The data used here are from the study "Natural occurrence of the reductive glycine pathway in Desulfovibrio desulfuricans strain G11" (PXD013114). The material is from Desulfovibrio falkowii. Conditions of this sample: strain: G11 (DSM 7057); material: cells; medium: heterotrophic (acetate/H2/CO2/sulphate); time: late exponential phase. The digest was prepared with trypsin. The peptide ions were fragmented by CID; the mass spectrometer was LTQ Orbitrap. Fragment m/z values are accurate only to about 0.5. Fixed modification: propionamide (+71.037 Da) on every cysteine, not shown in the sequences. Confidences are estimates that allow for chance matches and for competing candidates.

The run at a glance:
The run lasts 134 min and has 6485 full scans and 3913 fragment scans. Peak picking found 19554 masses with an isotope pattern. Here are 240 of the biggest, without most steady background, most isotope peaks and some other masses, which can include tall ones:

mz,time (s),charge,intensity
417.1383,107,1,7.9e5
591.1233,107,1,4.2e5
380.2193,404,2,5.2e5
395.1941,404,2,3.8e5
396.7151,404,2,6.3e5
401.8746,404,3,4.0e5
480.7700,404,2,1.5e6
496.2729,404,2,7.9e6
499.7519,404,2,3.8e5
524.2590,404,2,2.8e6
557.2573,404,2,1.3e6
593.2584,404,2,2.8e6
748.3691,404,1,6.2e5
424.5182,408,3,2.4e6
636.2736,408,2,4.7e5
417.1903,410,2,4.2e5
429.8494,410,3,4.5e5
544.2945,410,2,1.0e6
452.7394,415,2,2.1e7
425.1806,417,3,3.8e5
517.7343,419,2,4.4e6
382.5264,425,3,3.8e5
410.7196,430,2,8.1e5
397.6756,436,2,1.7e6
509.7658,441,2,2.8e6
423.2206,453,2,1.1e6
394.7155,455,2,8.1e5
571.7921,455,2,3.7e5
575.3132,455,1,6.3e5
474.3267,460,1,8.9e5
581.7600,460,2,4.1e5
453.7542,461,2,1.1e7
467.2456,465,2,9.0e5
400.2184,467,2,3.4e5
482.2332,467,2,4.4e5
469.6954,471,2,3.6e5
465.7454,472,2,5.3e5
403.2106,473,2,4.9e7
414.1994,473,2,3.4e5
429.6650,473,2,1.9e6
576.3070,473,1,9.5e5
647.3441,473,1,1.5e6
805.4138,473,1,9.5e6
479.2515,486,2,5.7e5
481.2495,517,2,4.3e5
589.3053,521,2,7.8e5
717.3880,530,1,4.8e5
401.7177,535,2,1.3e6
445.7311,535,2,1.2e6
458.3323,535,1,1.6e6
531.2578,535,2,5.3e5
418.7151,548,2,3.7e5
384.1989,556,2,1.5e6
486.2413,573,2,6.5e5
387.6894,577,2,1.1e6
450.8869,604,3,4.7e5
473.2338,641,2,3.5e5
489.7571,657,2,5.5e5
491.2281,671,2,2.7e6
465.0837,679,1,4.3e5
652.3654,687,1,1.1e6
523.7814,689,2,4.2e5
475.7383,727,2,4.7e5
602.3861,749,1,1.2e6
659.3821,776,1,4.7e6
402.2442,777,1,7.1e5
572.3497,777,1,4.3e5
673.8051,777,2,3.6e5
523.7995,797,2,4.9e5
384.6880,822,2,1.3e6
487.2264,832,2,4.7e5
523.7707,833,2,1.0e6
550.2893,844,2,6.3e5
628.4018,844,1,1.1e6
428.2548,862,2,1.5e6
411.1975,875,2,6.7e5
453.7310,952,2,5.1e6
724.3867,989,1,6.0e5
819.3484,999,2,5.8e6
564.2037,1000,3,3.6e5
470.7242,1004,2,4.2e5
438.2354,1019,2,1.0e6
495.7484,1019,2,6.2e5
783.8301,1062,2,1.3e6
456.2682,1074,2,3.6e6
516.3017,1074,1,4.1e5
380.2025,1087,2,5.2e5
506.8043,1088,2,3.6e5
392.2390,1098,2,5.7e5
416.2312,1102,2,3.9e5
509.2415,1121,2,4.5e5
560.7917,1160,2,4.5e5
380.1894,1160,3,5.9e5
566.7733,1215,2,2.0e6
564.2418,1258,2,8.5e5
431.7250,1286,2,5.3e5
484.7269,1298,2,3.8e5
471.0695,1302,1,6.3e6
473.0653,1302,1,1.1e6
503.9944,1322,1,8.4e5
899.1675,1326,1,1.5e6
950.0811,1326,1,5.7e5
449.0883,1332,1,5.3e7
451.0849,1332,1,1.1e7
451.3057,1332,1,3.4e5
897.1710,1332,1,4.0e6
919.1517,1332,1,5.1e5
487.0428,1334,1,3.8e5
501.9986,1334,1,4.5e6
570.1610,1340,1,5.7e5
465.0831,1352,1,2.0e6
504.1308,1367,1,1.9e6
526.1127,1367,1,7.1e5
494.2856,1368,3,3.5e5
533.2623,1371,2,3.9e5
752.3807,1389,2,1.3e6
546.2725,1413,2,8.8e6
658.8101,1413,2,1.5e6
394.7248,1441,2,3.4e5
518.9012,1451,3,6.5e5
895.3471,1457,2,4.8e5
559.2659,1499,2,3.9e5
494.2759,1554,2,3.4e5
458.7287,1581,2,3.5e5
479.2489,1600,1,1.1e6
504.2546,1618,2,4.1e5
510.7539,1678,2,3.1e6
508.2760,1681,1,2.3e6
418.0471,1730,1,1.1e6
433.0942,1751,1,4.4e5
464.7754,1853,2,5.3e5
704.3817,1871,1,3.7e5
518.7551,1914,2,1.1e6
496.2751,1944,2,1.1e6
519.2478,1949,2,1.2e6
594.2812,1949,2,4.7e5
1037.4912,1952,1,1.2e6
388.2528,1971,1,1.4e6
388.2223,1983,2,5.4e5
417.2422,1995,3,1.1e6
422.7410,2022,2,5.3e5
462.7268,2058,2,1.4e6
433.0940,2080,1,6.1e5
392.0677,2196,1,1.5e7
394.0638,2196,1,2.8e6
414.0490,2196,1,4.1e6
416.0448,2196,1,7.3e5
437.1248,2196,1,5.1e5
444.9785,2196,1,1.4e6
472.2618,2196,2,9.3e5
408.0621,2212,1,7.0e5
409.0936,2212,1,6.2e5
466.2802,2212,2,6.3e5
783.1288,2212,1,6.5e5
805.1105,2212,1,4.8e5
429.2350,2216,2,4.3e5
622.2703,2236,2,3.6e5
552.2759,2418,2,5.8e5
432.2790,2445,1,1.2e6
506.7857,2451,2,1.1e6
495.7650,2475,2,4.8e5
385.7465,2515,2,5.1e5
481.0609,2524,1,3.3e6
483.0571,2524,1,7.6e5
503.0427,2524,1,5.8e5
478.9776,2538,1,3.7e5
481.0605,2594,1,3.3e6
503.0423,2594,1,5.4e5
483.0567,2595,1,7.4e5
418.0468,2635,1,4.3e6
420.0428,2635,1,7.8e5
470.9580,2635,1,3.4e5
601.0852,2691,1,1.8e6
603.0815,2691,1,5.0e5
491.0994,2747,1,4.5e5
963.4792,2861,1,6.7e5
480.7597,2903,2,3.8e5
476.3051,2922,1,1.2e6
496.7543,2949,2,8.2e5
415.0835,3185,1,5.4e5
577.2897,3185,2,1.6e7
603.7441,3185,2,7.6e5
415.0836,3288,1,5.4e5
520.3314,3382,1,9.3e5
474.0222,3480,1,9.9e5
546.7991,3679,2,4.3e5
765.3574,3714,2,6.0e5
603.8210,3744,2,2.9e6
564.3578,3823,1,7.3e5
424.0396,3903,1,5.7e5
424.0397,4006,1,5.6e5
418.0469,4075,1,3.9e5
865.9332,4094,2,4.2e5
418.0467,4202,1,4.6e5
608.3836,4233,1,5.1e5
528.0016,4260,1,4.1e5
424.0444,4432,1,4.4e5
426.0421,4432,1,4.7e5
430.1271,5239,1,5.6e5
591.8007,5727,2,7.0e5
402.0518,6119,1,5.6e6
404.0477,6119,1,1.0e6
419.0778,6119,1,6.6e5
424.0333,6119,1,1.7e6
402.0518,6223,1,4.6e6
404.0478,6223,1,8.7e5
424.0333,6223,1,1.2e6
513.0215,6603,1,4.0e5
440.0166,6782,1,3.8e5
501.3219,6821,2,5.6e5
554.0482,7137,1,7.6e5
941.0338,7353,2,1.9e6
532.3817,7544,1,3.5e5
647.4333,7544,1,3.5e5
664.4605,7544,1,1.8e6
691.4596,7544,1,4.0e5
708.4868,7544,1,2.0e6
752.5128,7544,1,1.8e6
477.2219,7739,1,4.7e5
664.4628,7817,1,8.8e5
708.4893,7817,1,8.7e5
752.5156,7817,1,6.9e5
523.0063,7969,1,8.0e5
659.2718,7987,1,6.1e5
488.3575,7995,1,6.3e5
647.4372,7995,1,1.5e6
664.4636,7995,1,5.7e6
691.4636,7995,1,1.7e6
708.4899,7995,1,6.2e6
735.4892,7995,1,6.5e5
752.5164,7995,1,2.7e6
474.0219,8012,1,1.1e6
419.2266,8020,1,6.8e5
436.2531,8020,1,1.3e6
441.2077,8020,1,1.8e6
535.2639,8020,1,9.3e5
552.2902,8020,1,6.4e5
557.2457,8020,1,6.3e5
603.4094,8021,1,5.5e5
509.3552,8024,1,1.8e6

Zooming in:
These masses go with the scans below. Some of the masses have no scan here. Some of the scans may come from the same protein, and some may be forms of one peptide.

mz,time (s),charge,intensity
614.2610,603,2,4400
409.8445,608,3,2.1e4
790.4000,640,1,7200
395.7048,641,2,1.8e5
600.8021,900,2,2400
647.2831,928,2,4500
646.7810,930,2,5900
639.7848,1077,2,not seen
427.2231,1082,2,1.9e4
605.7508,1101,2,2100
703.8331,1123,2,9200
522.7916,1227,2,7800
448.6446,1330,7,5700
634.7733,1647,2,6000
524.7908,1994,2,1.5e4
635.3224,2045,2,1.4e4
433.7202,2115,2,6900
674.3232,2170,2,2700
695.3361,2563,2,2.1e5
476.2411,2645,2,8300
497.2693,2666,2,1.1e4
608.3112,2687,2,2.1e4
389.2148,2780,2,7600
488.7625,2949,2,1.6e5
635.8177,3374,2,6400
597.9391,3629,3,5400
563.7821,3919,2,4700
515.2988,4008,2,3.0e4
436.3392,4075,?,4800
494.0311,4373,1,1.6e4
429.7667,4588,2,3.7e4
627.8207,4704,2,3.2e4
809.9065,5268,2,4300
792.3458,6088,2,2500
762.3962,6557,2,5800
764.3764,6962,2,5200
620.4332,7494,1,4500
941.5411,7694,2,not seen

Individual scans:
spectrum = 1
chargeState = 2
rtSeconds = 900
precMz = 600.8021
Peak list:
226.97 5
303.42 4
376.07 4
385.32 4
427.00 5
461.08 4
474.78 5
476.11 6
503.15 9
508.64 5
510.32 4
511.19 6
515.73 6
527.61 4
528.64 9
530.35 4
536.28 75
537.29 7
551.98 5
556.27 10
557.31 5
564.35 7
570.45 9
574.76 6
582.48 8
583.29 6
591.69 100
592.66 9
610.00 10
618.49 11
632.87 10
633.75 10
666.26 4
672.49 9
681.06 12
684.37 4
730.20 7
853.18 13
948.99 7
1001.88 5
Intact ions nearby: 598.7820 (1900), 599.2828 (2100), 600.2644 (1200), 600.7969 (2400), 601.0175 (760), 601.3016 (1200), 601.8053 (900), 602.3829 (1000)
Likeliest peptide: QAQEAVAAEAGR (fairly confident)
From: Small ribosomal subunit protein uS2 (rpsB, A0ABQ0EAT6)
Fragment matches:
m/z 303.42: y(3)+
m/z 574.76: y(6)+
m/z 1001.88: y(10)+
m/z 528.64: b(5)+
m/z 591.69: precursor-H2O++

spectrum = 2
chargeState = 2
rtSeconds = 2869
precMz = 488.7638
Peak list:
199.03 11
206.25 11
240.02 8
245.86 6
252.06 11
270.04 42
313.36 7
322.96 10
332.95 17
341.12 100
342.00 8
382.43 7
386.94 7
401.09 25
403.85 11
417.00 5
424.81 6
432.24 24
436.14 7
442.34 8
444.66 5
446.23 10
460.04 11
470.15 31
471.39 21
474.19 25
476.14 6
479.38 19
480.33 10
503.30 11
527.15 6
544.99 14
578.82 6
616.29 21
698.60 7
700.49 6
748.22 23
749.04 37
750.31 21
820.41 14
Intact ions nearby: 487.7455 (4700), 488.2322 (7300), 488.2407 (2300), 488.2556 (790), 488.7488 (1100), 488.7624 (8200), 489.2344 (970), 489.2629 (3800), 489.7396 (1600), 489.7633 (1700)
Likeliest peptide: GVGFLAGNGGK (confident)
From: Iron-containing alcohol dehydrogenase (Defa_02480, A0ABQ0E565)
Fragment matches:
m/z 432.24: y(5)+
m/z 503.30: y(6)+
m/z 252.06: y(6)++
m/z 616.29: y(7)+
m/z 382.43: y(8)++
m/z 820.41: y(9)+
m/z 474.19: b(5)+
m/z 527.15: b(6)-H2O+
m/z 446.23: a(5)+

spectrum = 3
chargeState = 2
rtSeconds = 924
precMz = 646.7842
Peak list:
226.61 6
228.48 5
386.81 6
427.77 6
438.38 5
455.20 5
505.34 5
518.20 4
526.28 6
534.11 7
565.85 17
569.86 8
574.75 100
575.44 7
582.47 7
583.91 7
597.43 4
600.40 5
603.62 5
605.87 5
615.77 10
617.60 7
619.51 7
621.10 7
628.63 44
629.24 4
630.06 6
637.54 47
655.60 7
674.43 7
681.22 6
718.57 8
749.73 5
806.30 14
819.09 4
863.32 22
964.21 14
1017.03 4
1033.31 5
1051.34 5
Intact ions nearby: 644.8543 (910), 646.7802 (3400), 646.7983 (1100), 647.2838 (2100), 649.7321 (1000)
Likeliest peptide: GSPSTGGCPAMEK (confident)
From: Proline--tRNA ligase (proS, A0ABQ0E8L8)
Fragment matches:
m/z 575.44: y(5)+
m/z 806.30: y(7)+
m/z 863.32: y(8)+
m/z 964.21: y(9)+
m/z 1051.34: y(10)+
m/z 574.75: y(11)++
m/z 1033.31: y(10)-H2O+
m/z 565.85: y(11)-H2O++
m/z 637.54: precursor-H2O++

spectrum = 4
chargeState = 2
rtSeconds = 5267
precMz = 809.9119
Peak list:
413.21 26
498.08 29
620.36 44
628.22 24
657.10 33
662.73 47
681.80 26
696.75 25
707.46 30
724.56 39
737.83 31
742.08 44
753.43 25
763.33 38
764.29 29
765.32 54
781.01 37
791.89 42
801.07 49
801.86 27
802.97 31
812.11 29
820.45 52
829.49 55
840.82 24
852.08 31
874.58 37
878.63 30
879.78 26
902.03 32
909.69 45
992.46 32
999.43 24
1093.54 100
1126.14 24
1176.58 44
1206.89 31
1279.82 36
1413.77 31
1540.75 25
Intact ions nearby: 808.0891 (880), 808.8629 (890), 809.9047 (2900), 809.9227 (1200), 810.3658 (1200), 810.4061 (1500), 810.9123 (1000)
Likeliest peptide: LLGEITDGLSADEASK (confident)
From: Iron-containing alcohol dehydrogenase (Defa_02480, A0ABQ0E565)
Fragment matches:
m/z 620.36: y(6)+
m/z 707.46: y(7)+
m/z 820.45: y(8)+
m/z 992.46: y(10)+
m/z 1093.54: y(11)+
m/z 696.75: y(14)++
m/z 753.43: y(15)++
m/z 413.21: b(4)+
m/z 999.43: b(10)+
m/z 801.07: precursor-H2O++

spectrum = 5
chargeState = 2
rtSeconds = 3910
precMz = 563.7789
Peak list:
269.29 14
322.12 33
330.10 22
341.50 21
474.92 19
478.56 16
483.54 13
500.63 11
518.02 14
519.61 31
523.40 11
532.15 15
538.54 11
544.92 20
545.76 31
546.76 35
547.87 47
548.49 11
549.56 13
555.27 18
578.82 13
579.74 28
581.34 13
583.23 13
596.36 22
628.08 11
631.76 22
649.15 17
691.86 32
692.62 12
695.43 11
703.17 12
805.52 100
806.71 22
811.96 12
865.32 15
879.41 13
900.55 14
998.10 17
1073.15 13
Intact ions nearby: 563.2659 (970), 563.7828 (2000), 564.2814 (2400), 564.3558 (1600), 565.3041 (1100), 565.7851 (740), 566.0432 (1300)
Likeliest peptide: FCIITDTSR (confident)
From: Iron-containing alcohol dehydrogenase (Defa_02480, A0ABQ0E565)
Fragment matches:
m/z 805.52: y(7)+
m/z 322.12: b(2)+
m/z 649.15: b(5)+
m/z 865.32: b(7)+
m/z 806.71: y(7)+ isotope

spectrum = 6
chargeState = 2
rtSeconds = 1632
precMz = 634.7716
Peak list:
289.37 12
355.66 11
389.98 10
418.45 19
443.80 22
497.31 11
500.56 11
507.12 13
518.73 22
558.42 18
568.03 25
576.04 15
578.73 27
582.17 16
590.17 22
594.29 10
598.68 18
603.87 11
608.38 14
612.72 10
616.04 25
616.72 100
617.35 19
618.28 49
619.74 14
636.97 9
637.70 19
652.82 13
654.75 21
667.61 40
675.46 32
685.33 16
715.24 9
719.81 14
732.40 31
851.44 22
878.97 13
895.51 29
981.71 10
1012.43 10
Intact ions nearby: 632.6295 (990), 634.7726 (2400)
Likeliest peptide: EDEYGGSLENR (confident)
From: NADH:flavin oxidoreductase/NADH oxidase (Defa_06680, A0ABQ0E6F8)
Fragment matches:
m/z 289.37: y(2)+
m/z 618.28: y(5)+
m/z 675.46: y(6)+
m/z 732.40: y(7)+
m/z 895.51: y(8)+
m/z 594.29: b(5)+
m/z 851.44: b(8)+

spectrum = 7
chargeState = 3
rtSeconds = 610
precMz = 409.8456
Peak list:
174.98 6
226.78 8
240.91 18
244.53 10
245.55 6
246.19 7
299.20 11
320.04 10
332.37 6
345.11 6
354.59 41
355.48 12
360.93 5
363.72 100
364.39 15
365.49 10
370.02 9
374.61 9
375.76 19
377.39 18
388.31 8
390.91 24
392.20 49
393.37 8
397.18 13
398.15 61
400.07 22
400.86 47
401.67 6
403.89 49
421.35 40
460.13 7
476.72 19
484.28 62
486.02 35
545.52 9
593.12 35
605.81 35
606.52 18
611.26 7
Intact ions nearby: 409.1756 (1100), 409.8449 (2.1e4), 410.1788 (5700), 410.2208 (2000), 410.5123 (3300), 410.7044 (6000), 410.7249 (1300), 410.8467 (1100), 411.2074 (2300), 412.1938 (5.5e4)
Likeliest peptide: QEEDEHLRGD (confident)
From: RNA polymerase-binding transcription factor DksA (dksA, A0ABQ0EBH1)
Fragment matches:
m/z 460.13: y(4)+
m/z 299.20: y(5)++
m/z 363.72: y(6)++
m/z 421.35: y(7)++
m/z 486.02: y(8)++
m/z 375.76: b(6)-H2O++
m/z 403.89: precursor-H2O+++

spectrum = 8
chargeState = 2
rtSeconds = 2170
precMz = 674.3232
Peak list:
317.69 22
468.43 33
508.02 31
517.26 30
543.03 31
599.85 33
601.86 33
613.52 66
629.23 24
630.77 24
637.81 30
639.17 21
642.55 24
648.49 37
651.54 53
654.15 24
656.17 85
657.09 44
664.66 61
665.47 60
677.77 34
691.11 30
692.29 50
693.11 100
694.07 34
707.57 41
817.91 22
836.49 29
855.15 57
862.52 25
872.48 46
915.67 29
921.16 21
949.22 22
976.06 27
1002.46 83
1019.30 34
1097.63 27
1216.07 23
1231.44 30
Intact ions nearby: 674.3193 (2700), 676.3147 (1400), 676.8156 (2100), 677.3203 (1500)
Likeliest peptide: NNGSIGNNTFPGR (fairly confident)
From: Large ribosomal subunit protein uL3 (rplC, A0ABQ0E9U7)
Fragment matches:
m/z 691.11: y(6)+
m/z 543.03: b(6)+
m/z 1019.30: b(10)+
m/z 639.17: b(7)-H2O+
m/z 855.15: b(9)-NH3+

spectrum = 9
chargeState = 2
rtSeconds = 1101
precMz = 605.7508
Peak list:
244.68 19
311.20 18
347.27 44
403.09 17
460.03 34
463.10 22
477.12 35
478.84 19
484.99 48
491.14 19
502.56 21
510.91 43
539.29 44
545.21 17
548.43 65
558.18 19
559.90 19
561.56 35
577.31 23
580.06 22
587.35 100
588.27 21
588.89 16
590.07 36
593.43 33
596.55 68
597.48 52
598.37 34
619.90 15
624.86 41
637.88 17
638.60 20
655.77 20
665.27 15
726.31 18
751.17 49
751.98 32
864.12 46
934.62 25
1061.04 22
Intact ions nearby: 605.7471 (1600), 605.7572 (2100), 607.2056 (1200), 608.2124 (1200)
Likeliest peptide: [Gln->pyro-Glu]-QEEDEHLRGD (confident)
From: RNA polymerase-binding transcription factor DksA (dksA, A0ABQ0EBH1)
Fragment matches:
m/z 347.27: y(3)+
m/z 460.03: y(4)+
m/z 726.31: y(6)+
m/z 484.99: b(4)+
m/z 751.17: b(6)+
m/z 864.12: b(7)+
m/z 510.91: b(8)++
m/z 539.29: b(9)++
m/z 596.55: precursor-H2O++

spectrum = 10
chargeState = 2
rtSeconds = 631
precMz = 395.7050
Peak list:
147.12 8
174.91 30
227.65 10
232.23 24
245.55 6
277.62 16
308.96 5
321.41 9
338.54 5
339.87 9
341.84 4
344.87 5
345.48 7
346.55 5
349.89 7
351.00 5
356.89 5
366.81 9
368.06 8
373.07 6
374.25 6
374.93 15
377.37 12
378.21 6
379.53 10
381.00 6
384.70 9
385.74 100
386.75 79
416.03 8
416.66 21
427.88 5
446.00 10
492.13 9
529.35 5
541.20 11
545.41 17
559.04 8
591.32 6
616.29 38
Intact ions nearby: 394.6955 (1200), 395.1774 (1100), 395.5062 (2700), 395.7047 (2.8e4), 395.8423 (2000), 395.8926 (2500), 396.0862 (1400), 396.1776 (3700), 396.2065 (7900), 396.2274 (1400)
Likeliest peptide: SSAEALGR (confident)
From: Substrate-binding domain-containing protein (Defa_04220, A0ABQ0E5D1)
Fragment matches:
m/z 232.23: y(2)+
m/z 416.03: y(4)+
m/z 545.41: y(5)+
m/z 616.29: y(6)+
m/z 374.93: b(4)+
m/z 446.00: b(5)+
m/z 559.04: b(6)+
m/z 541.20: b(6)-H2O+
m/z 147.12: a(2)+
m/z 174.91: b(2)+ or y(1)+

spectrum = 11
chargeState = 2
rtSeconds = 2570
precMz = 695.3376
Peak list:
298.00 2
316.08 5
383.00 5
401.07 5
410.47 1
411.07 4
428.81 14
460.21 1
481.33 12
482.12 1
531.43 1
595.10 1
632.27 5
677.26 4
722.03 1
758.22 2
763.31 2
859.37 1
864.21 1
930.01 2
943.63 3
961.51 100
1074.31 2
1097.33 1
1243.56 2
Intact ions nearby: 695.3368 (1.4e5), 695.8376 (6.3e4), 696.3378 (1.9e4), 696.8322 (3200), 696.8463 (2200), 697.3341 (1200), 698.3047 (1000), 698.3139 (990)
Likeliest peptide: EADIPTMTANAQK (confident)
From: Iron-containing alcohol dehydrogenase (Defa_02480, A0ABQ0E565)
Fragment matches:
m/z 460.21: y(4)+
m/z 632.27: y(6)+
m/z 763.31: y(7)+
m/z 961.51: y(9)+
m/z 481.33: y(9)++
m/z 1074.31: y(10)+
m/z 316.08: b(3)+
m/z 428.81: b(4)+
m/z 758.22: b(7)+
m/z 859.37: b(8)+
m/z 943.63: y(9)-H2O+
m/z 298.00: b(3)-H2O+
m/z 411.07: b(4)-H2O+
m/z 401.07: a(4)+

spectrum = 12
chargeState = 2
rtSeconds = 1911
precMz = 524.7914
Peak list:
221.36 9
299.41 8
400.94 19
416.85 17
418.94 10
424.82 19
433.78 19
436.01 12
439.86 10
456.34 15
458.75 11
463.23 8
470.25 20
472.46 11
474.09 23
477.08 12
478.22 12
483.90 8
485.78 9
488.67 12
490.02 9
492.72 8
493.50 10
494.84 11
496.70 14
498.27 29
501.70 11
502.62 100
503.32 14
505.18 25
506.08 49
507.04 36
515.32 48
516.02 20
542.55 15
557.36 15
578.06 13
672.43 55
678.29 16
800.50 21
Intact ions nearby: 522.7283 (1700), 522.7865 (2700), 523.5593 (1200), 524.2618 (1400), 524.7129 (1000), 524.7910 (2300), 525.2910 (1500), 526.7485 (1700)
Likeliest peptide: TFKDTPAIR (confident)
From: 50S ribosomal protein L30 (rpmD, A0ABQ0E9N0)
Fragment matches:
m/z 456.34: y(4)+
m/z 557.36: y(5)+
m/z 672.43: y(6)+
m/z 800.50: y(7)+
m/z 400.94: y(7)++
m/z 515.32: precursor-H2O++

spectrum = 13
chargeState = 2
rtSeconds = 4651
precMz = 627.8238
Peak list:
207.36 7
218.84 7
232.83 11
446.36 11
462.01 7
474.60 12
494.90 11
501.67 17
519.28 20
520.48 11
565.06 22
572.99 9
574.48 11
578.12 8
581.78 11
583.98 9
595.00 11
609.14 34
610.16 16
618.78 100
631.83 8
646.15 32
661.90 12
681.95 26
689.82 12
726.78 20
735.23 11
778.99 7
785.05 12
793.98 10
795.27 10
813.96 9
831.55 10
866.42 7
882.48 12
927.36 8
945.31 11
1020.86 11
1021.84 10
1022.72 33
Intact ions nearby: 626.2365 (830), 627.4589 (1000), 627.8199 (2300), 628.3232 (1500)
Likeliest peptide: TMTDAAVAAIYK (fairly confident)
From: Iron-containing alcohol dehydrogenase (Defa_02480, A0ABQ0E565)
Fragment matches:
m/z 565.06: y(5)+
m/z 735.23: y(7)+
m/z 1022.72: y(10)+
m/z 232.83: b(2)+
m/z 945.31: b(10)+
m/z 572.99: b(6)-H2O+
m/z 927.36: b(10)-H2O+
m/z 618.78: precursor-H2O++

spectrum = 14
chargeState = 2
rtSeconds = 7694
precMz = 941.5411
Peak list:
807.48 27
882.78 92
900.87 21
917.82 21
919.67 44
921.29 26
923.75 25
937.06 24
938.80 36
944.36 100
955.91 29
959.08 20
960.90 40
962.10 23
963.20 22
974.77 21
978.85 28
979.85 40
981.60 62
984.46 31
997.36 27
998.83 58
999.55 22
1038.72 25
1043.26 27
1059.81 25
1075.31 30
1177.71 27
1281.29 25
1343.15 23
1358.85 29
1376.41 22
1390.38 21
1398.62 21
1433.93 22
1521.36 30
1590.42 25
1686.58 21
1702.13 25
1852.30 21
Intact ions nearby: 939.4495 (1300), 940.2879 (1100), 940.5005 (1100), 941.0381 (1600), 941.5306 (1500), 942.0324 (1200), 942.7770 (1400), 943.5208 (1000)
Likeliest peptide: none found

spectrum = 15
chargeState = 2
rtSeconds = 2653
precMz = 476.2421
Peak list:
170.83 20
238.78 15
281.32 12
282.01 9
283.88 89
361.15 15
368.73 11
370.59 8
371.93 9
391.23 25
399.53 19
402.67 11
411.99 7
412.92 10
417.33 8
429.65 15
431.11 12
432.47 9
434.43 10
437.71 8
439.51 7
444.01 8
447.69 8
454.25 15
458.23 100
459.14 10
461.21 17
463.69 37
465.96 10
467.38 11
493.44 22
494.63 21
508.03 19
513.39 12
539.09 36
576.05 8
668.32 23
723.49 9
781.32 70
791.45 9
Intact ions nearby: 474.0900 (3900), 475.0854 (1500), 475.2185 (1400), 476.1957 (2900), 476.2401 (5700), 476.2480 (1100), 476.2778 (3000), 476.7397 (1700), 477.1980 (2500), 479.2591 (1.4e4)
Likeliest peptide: GILEYNDK (confident)
From: Glyceraldehyde-3-phosphate dehydrogenase (gap_1, A0ABQ0EB85)
Fragment matches:
m/z 539.09: y(4)+
m/z 668.32: y(5)+
m/z 781.32: y(6)+
m/z 391.23: y(6)++
m/z 447.69: y(7)++
m/z 170.83: b(2)+
m/z 283.88: b(3)+
m/z 412.92: b(4)+
m/z 576.05: b(5)+
m/z 467.38: precursor-H2O++

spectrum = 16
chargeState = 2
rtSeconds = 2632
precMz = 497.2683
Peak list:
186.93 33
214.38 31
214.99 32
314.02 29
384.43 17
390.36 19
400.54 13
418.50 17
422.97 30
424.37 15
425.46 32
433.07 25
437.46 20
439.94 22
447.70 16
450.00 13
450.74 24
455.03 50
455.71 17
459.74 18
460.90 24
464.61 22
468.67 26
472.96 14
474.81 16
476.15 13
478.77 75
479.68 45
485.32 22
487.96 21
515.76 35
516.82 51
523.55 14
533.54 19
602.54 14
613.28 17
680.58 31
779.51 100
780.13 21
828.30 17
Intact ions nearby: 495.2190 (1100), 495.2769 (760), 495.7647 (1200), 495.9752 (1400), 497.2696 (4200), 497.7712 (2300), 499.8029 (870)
Likeliest peptide: TIVFQETR (leaning)
From: FprA family A-type flavoprotein (Defa_01770, A0ABQ0E4L8), if the peptide is right
Fragment matches:
m/z 680.58: y(5)+
m/z 779.51: y(6)+
m/z 390.36: y(6)++
m/z 214.99: b(2)+
m/z 314.02: b(3)+
m/z 186.93: a(2)+

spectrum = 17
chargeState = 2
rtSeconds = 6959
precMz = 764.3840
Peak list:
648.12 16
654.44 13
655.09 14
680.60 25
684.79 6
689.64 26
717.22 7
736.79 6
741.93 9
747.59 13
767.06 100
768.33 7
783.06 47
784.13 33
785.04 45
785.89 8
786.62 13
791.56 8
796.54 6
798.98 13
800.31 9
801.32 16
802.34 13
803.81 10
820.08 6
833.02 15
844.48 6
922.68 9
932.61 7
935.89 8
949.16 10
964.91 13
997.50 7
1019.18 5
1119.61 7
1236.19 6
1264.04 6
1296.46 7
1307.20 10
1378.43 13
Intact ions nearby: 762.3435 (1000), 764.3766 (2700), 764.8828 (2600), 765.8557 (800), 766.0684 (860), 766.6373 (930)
Likeliest peptide: TMTDAAVAAIYKAAM (tentative)
From: Iron-containing alcohol dehydrogenase (Defa_02480, A0ABQ0E565), if the peptide is right
Fragment matches:
m/z 767.06: y(7)+
m/z 648.12: y(13)++
m/z 1236.19: b(12)+
m/z 1307.20: b(13)+
m/z 1378.43: b(14)+
m/z 689.64: b(14)++
m/z 820.08: y(8)-H2O+

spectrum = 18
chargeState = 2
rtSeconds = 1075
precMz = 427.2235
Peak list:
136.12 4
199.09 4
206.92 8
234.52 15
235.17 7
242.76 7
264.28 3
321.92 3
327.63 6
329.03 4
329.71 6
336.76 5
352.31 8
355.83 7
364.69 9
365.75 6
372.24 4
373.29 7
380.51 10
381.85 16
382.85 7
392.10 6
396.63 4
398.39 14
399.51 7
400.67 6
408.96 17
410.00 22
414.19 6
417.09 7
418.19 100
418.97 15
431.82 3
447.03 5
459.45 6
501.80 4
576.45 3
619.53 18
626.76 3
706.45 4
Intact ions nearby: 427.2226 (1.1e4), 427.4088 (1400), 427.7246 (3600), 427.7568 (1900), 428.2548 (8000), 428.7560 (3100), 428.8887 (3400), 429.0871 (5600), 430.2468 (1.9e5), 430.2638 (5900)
Likeliest peptide: none found

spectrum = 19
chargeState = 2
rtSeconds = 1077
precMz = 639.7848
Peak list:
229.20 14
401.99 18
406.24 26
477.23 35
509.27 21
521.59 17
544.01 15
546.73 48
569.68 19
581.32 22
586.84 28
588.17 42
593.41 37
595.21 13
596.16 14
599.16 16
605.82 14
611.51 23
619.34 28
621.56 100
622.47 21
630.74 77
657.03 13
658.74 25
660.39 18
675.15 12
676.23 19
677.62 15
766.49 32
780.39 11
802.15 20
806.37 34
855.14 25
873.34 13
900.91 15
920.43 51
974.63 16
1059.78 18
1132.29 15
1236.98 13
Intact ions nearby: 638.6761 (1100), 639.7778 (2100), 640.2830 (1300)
Likeliest peptide: GETANAEEAMQK (confident)
From: Small ribosomal subunit protein uS2 (rpsB, A0ABQ0EAT6)
Fragment matches:
m/z 406.24: y(3)+
m/z 477.23: y(4)+
m/z 806.37: y(7)+
m/z 920.43: y(8)+
m/z 546.73: y(10)++
m/z 611.51: y(11)++
m/z 873.34: b(9)+
m/z 630.74: precursor-H2O++

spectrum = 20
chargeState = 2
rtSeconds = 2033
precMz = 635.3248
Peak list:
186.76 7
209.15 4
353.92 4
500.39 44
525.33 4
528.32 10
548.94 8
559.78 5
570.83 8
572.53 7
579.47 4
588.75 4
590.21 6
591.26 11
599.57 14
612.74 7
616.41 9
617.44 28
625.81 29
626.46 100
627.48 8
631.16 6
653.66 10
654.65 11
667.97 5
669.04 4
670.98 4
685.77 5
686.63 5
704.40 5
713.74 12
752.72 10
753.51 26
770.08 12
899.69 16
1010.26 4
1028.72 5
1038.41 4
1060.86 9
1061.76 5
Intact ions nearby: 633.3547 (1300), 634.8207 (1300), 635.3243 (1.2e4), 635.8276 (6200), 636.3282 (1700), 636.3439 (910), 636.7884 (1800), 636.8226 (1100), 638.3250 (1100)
Likeliest peptide: QLEGENVPVER (confident)
From: Lipoprotein (Defa_11910, A0ABQ0E7F3)
Fragment matches:
m/z 500.39: y(4)+
m/z 599.57: y(5)+
m/z 713.74: y(6)+
m/z 899.69: y(8)+
m/z 1028.72: y(9)+
m/z 653.66: b(6)-H2O+
m/z 654.65: b(6)-NH3+
m/z 752.72: b(7)-H2O+
m/z 753.51: b(7)-NH3+
m/z 626.46: precursor-H2O++

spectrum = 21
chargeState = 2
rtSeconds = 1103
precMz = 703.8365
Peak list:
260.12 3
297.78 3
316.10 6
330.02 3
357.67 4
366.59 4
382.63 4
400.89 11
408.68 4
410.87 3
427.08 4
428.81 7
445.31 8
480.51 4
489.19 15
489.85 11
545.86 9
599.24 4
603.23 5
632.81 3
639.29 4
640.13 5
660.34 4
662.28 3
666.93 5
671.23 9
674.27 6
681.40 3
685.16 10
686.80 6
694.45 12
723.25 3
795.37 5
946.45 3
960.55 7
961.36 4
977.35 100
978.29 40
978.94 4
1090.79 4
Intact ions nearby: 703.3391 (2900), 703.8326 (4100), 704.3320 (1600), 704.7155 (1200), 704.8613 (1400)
Likeliest peptide: EADIPTM[Oxidation]TANAQK isolated at M+1 (confident)
From: Iron-containing alcohol dehydrogenase (Defa_02480, A0ABQ0E565)
Fragment matches:
m/z 977.35: y(9)+
m/z 489.19: y(9)++
m/z 545.86: y(10)++
m/z 603.23: y(11)++
m/z 316.10: b(3)+
m/z 946.45: b(9)+
m/z 599.24: a(6)+
m/z 694.45: precursor-H2O++
m/z 978.29: y(9)+ isotope

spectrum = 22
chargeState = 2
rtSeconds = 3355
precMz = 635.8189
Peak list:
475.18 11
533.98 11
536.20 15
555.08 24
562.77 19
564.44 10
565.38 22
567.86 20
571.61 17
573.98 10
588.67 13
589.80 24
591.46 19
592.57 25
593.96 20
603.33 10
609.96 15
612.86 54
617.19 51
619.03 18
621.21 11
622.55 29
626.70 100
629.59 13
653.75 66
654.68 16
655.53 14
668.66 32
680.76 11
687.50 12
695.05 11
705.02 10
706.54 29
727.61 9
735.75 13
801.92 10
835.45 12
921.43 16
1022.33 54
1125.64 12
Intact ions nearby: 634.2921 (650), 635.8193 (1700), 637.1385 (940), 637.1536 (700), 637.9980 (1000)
Likeliest peptide: TM[Oxidation]TDAAVAAIYK (fairly confident)
From: Iron-containing alcohol dehydrogenase (Defa_02480, A0ABQ0E565)
Fragment matches:
m/z 565.38: y(5)+
m/z 921.43: y(9)+
m/z 1022.33: y(10)+
m/z 536.20: b(5)+
m/z 626.70: precursor-H2O++

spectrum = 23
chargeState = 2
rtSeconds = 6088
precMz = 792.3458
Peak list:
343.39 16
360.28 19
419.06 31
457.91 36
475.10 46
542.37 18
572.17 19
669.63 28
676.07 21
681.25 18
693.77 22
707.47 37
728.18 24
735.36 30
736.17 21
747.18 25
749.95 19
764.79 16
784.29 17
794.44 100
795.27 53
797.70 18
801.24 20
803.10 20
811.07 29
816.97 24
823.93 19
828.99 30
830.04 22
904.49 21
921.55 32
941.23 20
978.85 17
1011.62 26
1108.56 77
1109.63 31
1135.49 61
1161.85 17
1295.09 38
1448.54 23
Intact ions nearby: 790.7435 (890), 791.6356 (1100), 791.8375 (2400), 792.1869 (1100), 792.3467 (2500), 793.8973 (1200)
Likeliest peptide: CNADPYGEGWLMR isolated at M+1 (confident)
From: Glycine cleavage system H protein (gcvH_2, A0ABQ0E9F7)
Fragment matches:
m/z 419.06: y(3)+
m/z 1011.62: y(8)+
m/z 1108.56: y(9)+
m/z 360.28: b(3)+
m/z 475.10: b(4)+
m/z 572.17: b(5)+
m/z 735.36: b(6)+
m/z 921.55: b(8)+
m/z 904.49: b(8)-NH3+
m/z 1109.63: y(9)+ isotope

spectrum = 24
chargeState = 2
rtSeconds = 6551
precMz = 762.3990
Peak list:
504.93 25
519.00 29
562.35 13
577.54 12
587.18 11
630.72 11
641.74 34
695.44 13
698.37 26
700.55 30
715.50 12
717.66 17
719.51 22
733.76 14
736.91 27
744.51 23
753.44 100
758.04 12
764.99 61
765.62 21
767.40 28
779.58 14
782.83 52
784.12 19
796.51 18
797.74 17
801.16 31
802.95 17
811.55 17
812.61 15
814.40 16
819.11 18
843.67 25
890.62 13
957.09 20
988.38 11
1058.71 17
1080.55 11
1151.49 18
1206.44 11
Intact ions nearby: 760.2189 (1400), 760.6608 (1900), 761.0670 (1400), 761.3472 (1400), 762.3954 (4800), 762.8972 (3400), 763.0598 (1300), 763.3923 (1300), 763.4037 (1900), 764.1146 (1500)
Likeliest peptide: QIMYNDFVIVGPK (fairly confident)
From: Substrate-binding domain-containing protein (Defa_04220, A0ABQ0E5D1)
Fragment matches:
m/z 988.38: y(9)+
m/z 1151.49: y(10)+
m/z 641.74: y(11)++
m/z 698.37: y(12)++
m/z 764.99: b(6)+
m/z 519.00: b(4)-NH3+
m/z 1206.44: b(10)-NH3+
m/z 753.44: precursor-H2O++

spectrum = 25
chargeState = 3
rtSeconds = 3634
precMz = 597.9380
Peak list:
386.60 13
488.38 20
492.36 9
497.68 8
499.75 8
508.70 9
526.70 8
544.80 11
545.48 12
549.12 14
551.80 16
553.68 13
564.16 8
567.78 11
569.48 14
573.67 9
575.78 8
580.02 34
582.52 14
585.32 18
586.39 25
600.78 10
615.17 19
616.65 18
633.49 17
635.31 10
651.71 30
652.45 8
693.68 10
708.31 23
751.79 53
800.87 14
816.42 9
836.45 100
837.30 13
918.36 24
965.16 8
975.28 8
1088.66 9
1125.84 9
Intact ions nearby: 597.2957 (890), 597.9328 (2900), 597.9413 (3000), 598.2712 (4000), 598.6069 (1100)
Likeliest peptide: CDSLITLGGGSSHDCGK (fairly confident)
From: Iron-containing alcohol dehydrogenase (Defa_02480, A0ABQ0E565)
Fragment matches:
m/z 918.36: y(9)+
m/z 975.28: y(10)+
m/z 488.38: y(10)++
m/z 1088.66: y(11)+
m/z 544.80: y(11)++
m/z 651.71: y(13)++
m/z 751.79: y(15)++
m/z 585.32: b(5)-H2O+
m/z 708.31: y(14)++ or b(14)++

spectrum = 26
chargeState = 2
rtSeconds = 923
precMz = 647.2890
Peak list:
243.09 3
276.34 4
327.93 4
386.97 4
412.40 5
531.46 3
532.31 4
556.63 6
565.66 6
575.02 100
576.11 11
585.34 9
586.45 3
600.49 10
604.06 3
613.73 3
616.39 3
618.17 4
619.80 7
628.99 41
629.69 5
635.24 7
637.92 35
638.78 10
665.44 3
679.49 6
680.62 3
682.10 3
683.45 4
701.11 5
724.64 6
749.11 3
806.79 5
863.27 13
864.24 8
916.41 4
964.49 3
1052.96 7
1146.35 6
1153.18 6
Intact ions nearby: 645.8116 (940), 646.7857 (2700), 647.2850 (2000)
Likeliest peptide: GSPSTGGCPAMEK isolated at M+1 (confident)
From: Proline--tRNA ligase (proS, A0ABQ0E8L8)
Fragment matches:
m/z 749.11: y(6)+
m/z 863.27: y(8)+
m/z 964.49: y(9)+
m/z 618.17: y(12)++
m/z 1146.35: b(12)+
m/z 575.02: y(5)+ or y(11)++
m/z 637.92: precursor-H2O++
m/z 864.24: y(8)+ isotope

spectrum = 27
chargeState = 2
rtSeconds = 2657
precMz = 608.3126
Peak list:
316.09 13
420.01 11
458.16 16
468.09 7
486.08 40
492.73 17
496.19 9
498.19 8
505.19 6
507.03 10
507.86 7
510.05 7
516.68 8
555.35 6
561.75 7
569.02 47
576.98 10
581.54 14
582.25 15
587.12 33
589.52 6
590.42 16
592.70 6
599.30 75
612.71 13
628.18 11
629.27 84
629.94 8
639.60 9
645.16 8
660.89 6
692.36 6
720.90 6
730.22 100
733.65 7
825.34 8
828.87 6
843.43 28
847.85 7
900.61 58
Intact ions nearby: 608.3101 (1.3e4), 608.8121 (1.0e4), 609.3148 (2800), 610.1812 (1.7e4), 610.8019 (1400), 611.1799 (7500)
Likeliest peptide: SDLGLTPVNDGK (fairly confident)
From: Ribosome-recycling factor (frr, A0ABQ0EA64)
Fragment matches:
m/z 629.27: y(6)+
m/z 730.22: y(7)+
m/z 843.43: y(8)+
m/z 900.61: y(9)+
m/z 316.09: b(3)+
m/z 486.08: b(5)+
m/z 587.12: b(6)+
m/z 825.34: y(8)-H2O+
m/z 468.09: b(5)-H2O+
m/z 458.16: a(5)+
m/z 599.30: precursor-H2O++

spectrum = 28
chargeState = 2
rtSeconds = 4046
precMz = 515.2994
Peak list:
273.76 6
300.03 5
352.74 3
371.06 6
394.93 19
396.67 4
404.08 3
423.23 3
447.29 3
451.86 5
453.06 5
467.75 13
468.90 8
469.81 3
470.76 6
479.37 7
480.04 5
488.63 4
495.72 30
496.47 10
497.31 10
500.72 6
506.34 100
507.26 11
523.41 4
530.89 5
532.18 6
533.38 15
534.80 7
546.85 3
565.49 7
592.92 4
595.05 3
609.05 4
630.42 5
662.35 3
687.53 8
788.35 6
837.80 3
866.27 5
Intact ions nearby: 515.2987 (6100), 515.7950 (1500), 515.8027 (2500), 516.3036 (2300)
Likeliest peptide: QITGILDAAK (fairly confident)
From: Iron-containing alcohol dehydrogenase (Defa_02480, A0ABQ0E565)
Fragment matches:
m/z 630.42: y(6)+
m/z 687.53: y(7)+
m/z 788.35: y(8)+
m/z 394.93: y(8)++
m/z 506.34: precursor-H2O++

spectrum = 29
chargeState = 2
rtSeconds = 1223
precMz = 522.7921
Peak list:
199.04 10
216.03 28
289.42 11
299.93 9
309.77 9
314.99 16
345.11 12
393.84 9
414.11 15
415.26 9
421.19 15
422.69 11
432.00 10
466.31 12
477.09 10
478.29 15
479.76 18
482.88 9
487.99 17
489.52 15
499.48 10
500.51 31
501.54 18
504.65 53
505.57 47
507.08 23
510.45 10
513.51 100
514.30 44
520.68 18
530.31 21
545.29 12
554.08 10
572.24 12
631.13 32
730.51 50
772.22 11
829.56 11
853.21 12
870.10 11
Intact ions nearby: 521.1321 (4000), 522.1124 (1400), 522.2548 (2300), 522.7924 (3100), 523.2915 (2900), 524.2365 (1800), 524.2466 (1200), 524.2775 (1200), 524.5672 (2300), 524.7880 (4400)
Likeliest peptide: SQVVTGNAIR (confident)
From: Molybdopterin-dependent oxidoreductase (Defa_03730, A0ABQ0E5A0)
Fragment matches:
m/z 530.31: y(5)+
m/z 631.13: y(6)+
m/z 730.51: y(7)+
m/z 829.56: y(8)+
m/z 216.03: b(2)+
m/z 314.99: b(3)+
m/z 414.11: b(4)+
m/z 572.24: b(6)+
m/z 199.04: b(2)-NH3+
m/z 513.51: precursor-H2O++

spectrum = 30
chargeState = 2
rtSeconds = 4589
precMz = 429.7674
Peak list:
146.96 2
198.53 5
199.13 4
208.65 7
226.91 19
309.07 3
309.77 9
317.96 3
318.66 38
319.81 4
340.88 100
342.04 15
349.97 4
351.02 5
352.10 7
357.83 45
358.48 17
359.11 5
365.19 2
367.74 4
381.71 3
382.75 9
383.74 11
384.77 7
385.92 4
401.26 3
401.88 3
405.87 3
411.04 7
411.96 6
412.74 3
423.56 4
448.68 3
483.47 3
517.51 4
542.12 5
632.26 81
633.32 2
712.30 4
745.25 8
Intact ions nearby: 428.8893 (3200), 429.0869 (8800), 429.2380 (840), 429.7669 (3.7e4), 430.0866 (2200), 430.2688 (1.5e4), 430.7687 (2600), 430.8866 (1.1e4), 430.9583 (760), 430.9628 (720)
Likeliest peptide: LLDSLGLK (fairly confident)
From: 50S ribosomal protein L30 (rpmD, A0ABQ0E9N0)
Fragment matches:
m/z 146.96: y(1)+
m/z 632.26: y(6)+
m/z 745.25: y(7)+
m/z 226.91: b(2)+
m/z 342.04: b(3)+
m/z 542.12: b(5)+
m/z 712.30: b(7)+
m/z 411.04: b(4)-H2O+
m/z 199.13: a(2)+
m/z 633.32: y(6)+ isotope

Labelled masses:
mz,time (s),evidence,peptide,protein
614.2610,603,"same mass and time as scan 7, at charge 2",QEEDEHLRGD,dksA
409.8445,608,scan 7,QEEDEHLRGD,dksA
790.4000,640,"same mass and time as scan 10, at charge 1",SSAEALGR,Substrate-binding domain-containing protein (A0ABQ0E5D1)
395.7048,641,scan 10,SSAEALGR,Substrate-binding domain-containing protein (A0ABQ0E5D1)
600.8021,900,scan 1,QAQEAVAAEAGR,rpsB
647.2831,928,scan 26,GSPSTGGCPAMEK isolated at M+1,proS
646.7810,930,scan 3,GSPSTGGCPAMEK,proS
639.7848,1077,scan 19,GETANAEEAMQK,rpsB
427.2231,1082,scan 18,no label,-
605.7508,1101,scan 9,[Gln->pyro-Glu]-QEEDEHLRGD,dksA
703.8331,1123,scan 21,EADIPTM[Oxidation]TANAQK isolated at M+1,Iron-containing alcohol dehydrogenase (A0ABQ0E565)
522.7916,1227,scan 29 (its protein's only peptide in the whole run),SQVVTGNAIR,Molybdopterin-dependent oxidoreductase (A0ABQ0E5A0) (rests on one peptide)
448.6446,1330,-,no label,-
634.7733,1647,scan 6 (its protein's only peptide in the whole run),EDEYGGSLENR,NADH:flavin oxidoreductase/NADH oxidase (A0ABQ0E6F8) (rests on one peptide)
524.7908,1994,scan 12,TFKDTPAIR,rpmD
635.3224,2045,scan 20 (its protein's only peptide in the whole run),QLEGENVPVER,Lipoprotein (A0ABQ0E7F3) (rests on one peptide)
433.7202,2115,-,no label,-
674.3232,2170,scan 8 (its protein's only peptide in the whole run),NNGSIGNNTFPGR,rplC (rests on one peptide)
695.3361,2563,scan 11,EADIPTMTANAQK,Iron-containing alcohol dehydrogenase (A0ABQ0E565)
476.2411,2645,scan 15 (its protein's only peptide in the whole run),GILEYNDK,Glyceraldehyde-3-phosphate dehydrogenase (A0ABQ0EB85) (rests on one peptide)
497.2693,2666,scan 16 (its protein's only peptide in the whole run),TIVFQETR (uncertain),"FprA family A-type flavoprotein (A0ABQ0E4L8), if the peptide is right (rests on one peptide)"
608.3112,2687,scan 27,SDLGLTPVNDGK,frr
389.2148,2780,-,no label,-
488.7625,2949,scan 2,GVGFLAGNGGK,Iron-containing alcohol dehydrogenase (A0ABQ0E565)
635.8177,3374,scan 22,TM[Oxidation]TDAAVAAIYK,Iron-containing alcohol dehydrogenase (A0ABQ0E565)
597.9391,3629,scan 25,CDSLITLGGGSSHDCGK,Iron-containing alcohol dehydrogenase (A0ABQ0E565)
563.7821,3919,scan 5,FCIITDTSR,Iron-containing alcohol dehydrogenase (A0ABQ0E565)
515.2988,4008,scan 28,QITGILDAAK,Iron-containing alcohol dehydrogenase (A0ABQ0E565)
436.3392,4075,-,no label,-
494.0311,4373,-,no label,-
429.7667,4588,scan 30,LLDSLGLK,rpmD
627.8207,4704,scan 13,TMTDAAVAAIYK,Iron-containing alcohol dehydrogenase (A0ABQ0E565)
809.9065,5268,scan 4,LLGEITDGLSADEASK,Iron-containing alcohol dehydrogenase (A0ABQ0E565)
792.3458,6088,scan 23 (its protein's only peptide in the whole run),CNADPYGEGWLMR isolated at M+1,Glycine cleavage system H protein (A0ABQ0E9F7) (rests on one peptide)
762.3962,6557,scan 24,QIMYNDFVIVGPK,Substrate-binding domain-containing protein (A0ABQ0E5D1)
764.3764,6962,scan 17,TMTDAAVAAIYKAAM (uncertain),"Iron-containing alcohol dehydrogenase (A0ABQ0E565), if the peptide is right"
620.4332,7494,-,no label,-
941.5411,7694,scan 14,no label,-

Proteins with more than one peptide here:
- Scans 1 and 19: 2 peptides of Small ribosomal subunit protein uS2 (rpsB, A0ABQ0EAT6). These scans cover residues 75-86 and 233-244 of its 258 residues.
- Scans 2, 4, 5, 11, 13, 21, 22, 25 and 28: 7 peptides of Iron-containing alcohol dehydrogenase (Defa_02480, A0ABQ0E565). These scans cover residues 60-69, 99-126, 159-167, 316-331, 363-375 and 385-396 of its 399 residues. Scan 17 may belong here too.
- Scans 10 and 24: 2 peptides of Substrate-binding domain-containing protein (Defa_04220, A0ABQ0E5D1). These scans cover residues 102-114 and 124-131 of its 275 residues.
- Scans 12 and 30: 2 peptides of 50S ribosomal protein L30 (rpmD, A0ABQ0E9N0). These scans cover residues 22-29 and 36-44 of its 58 residues.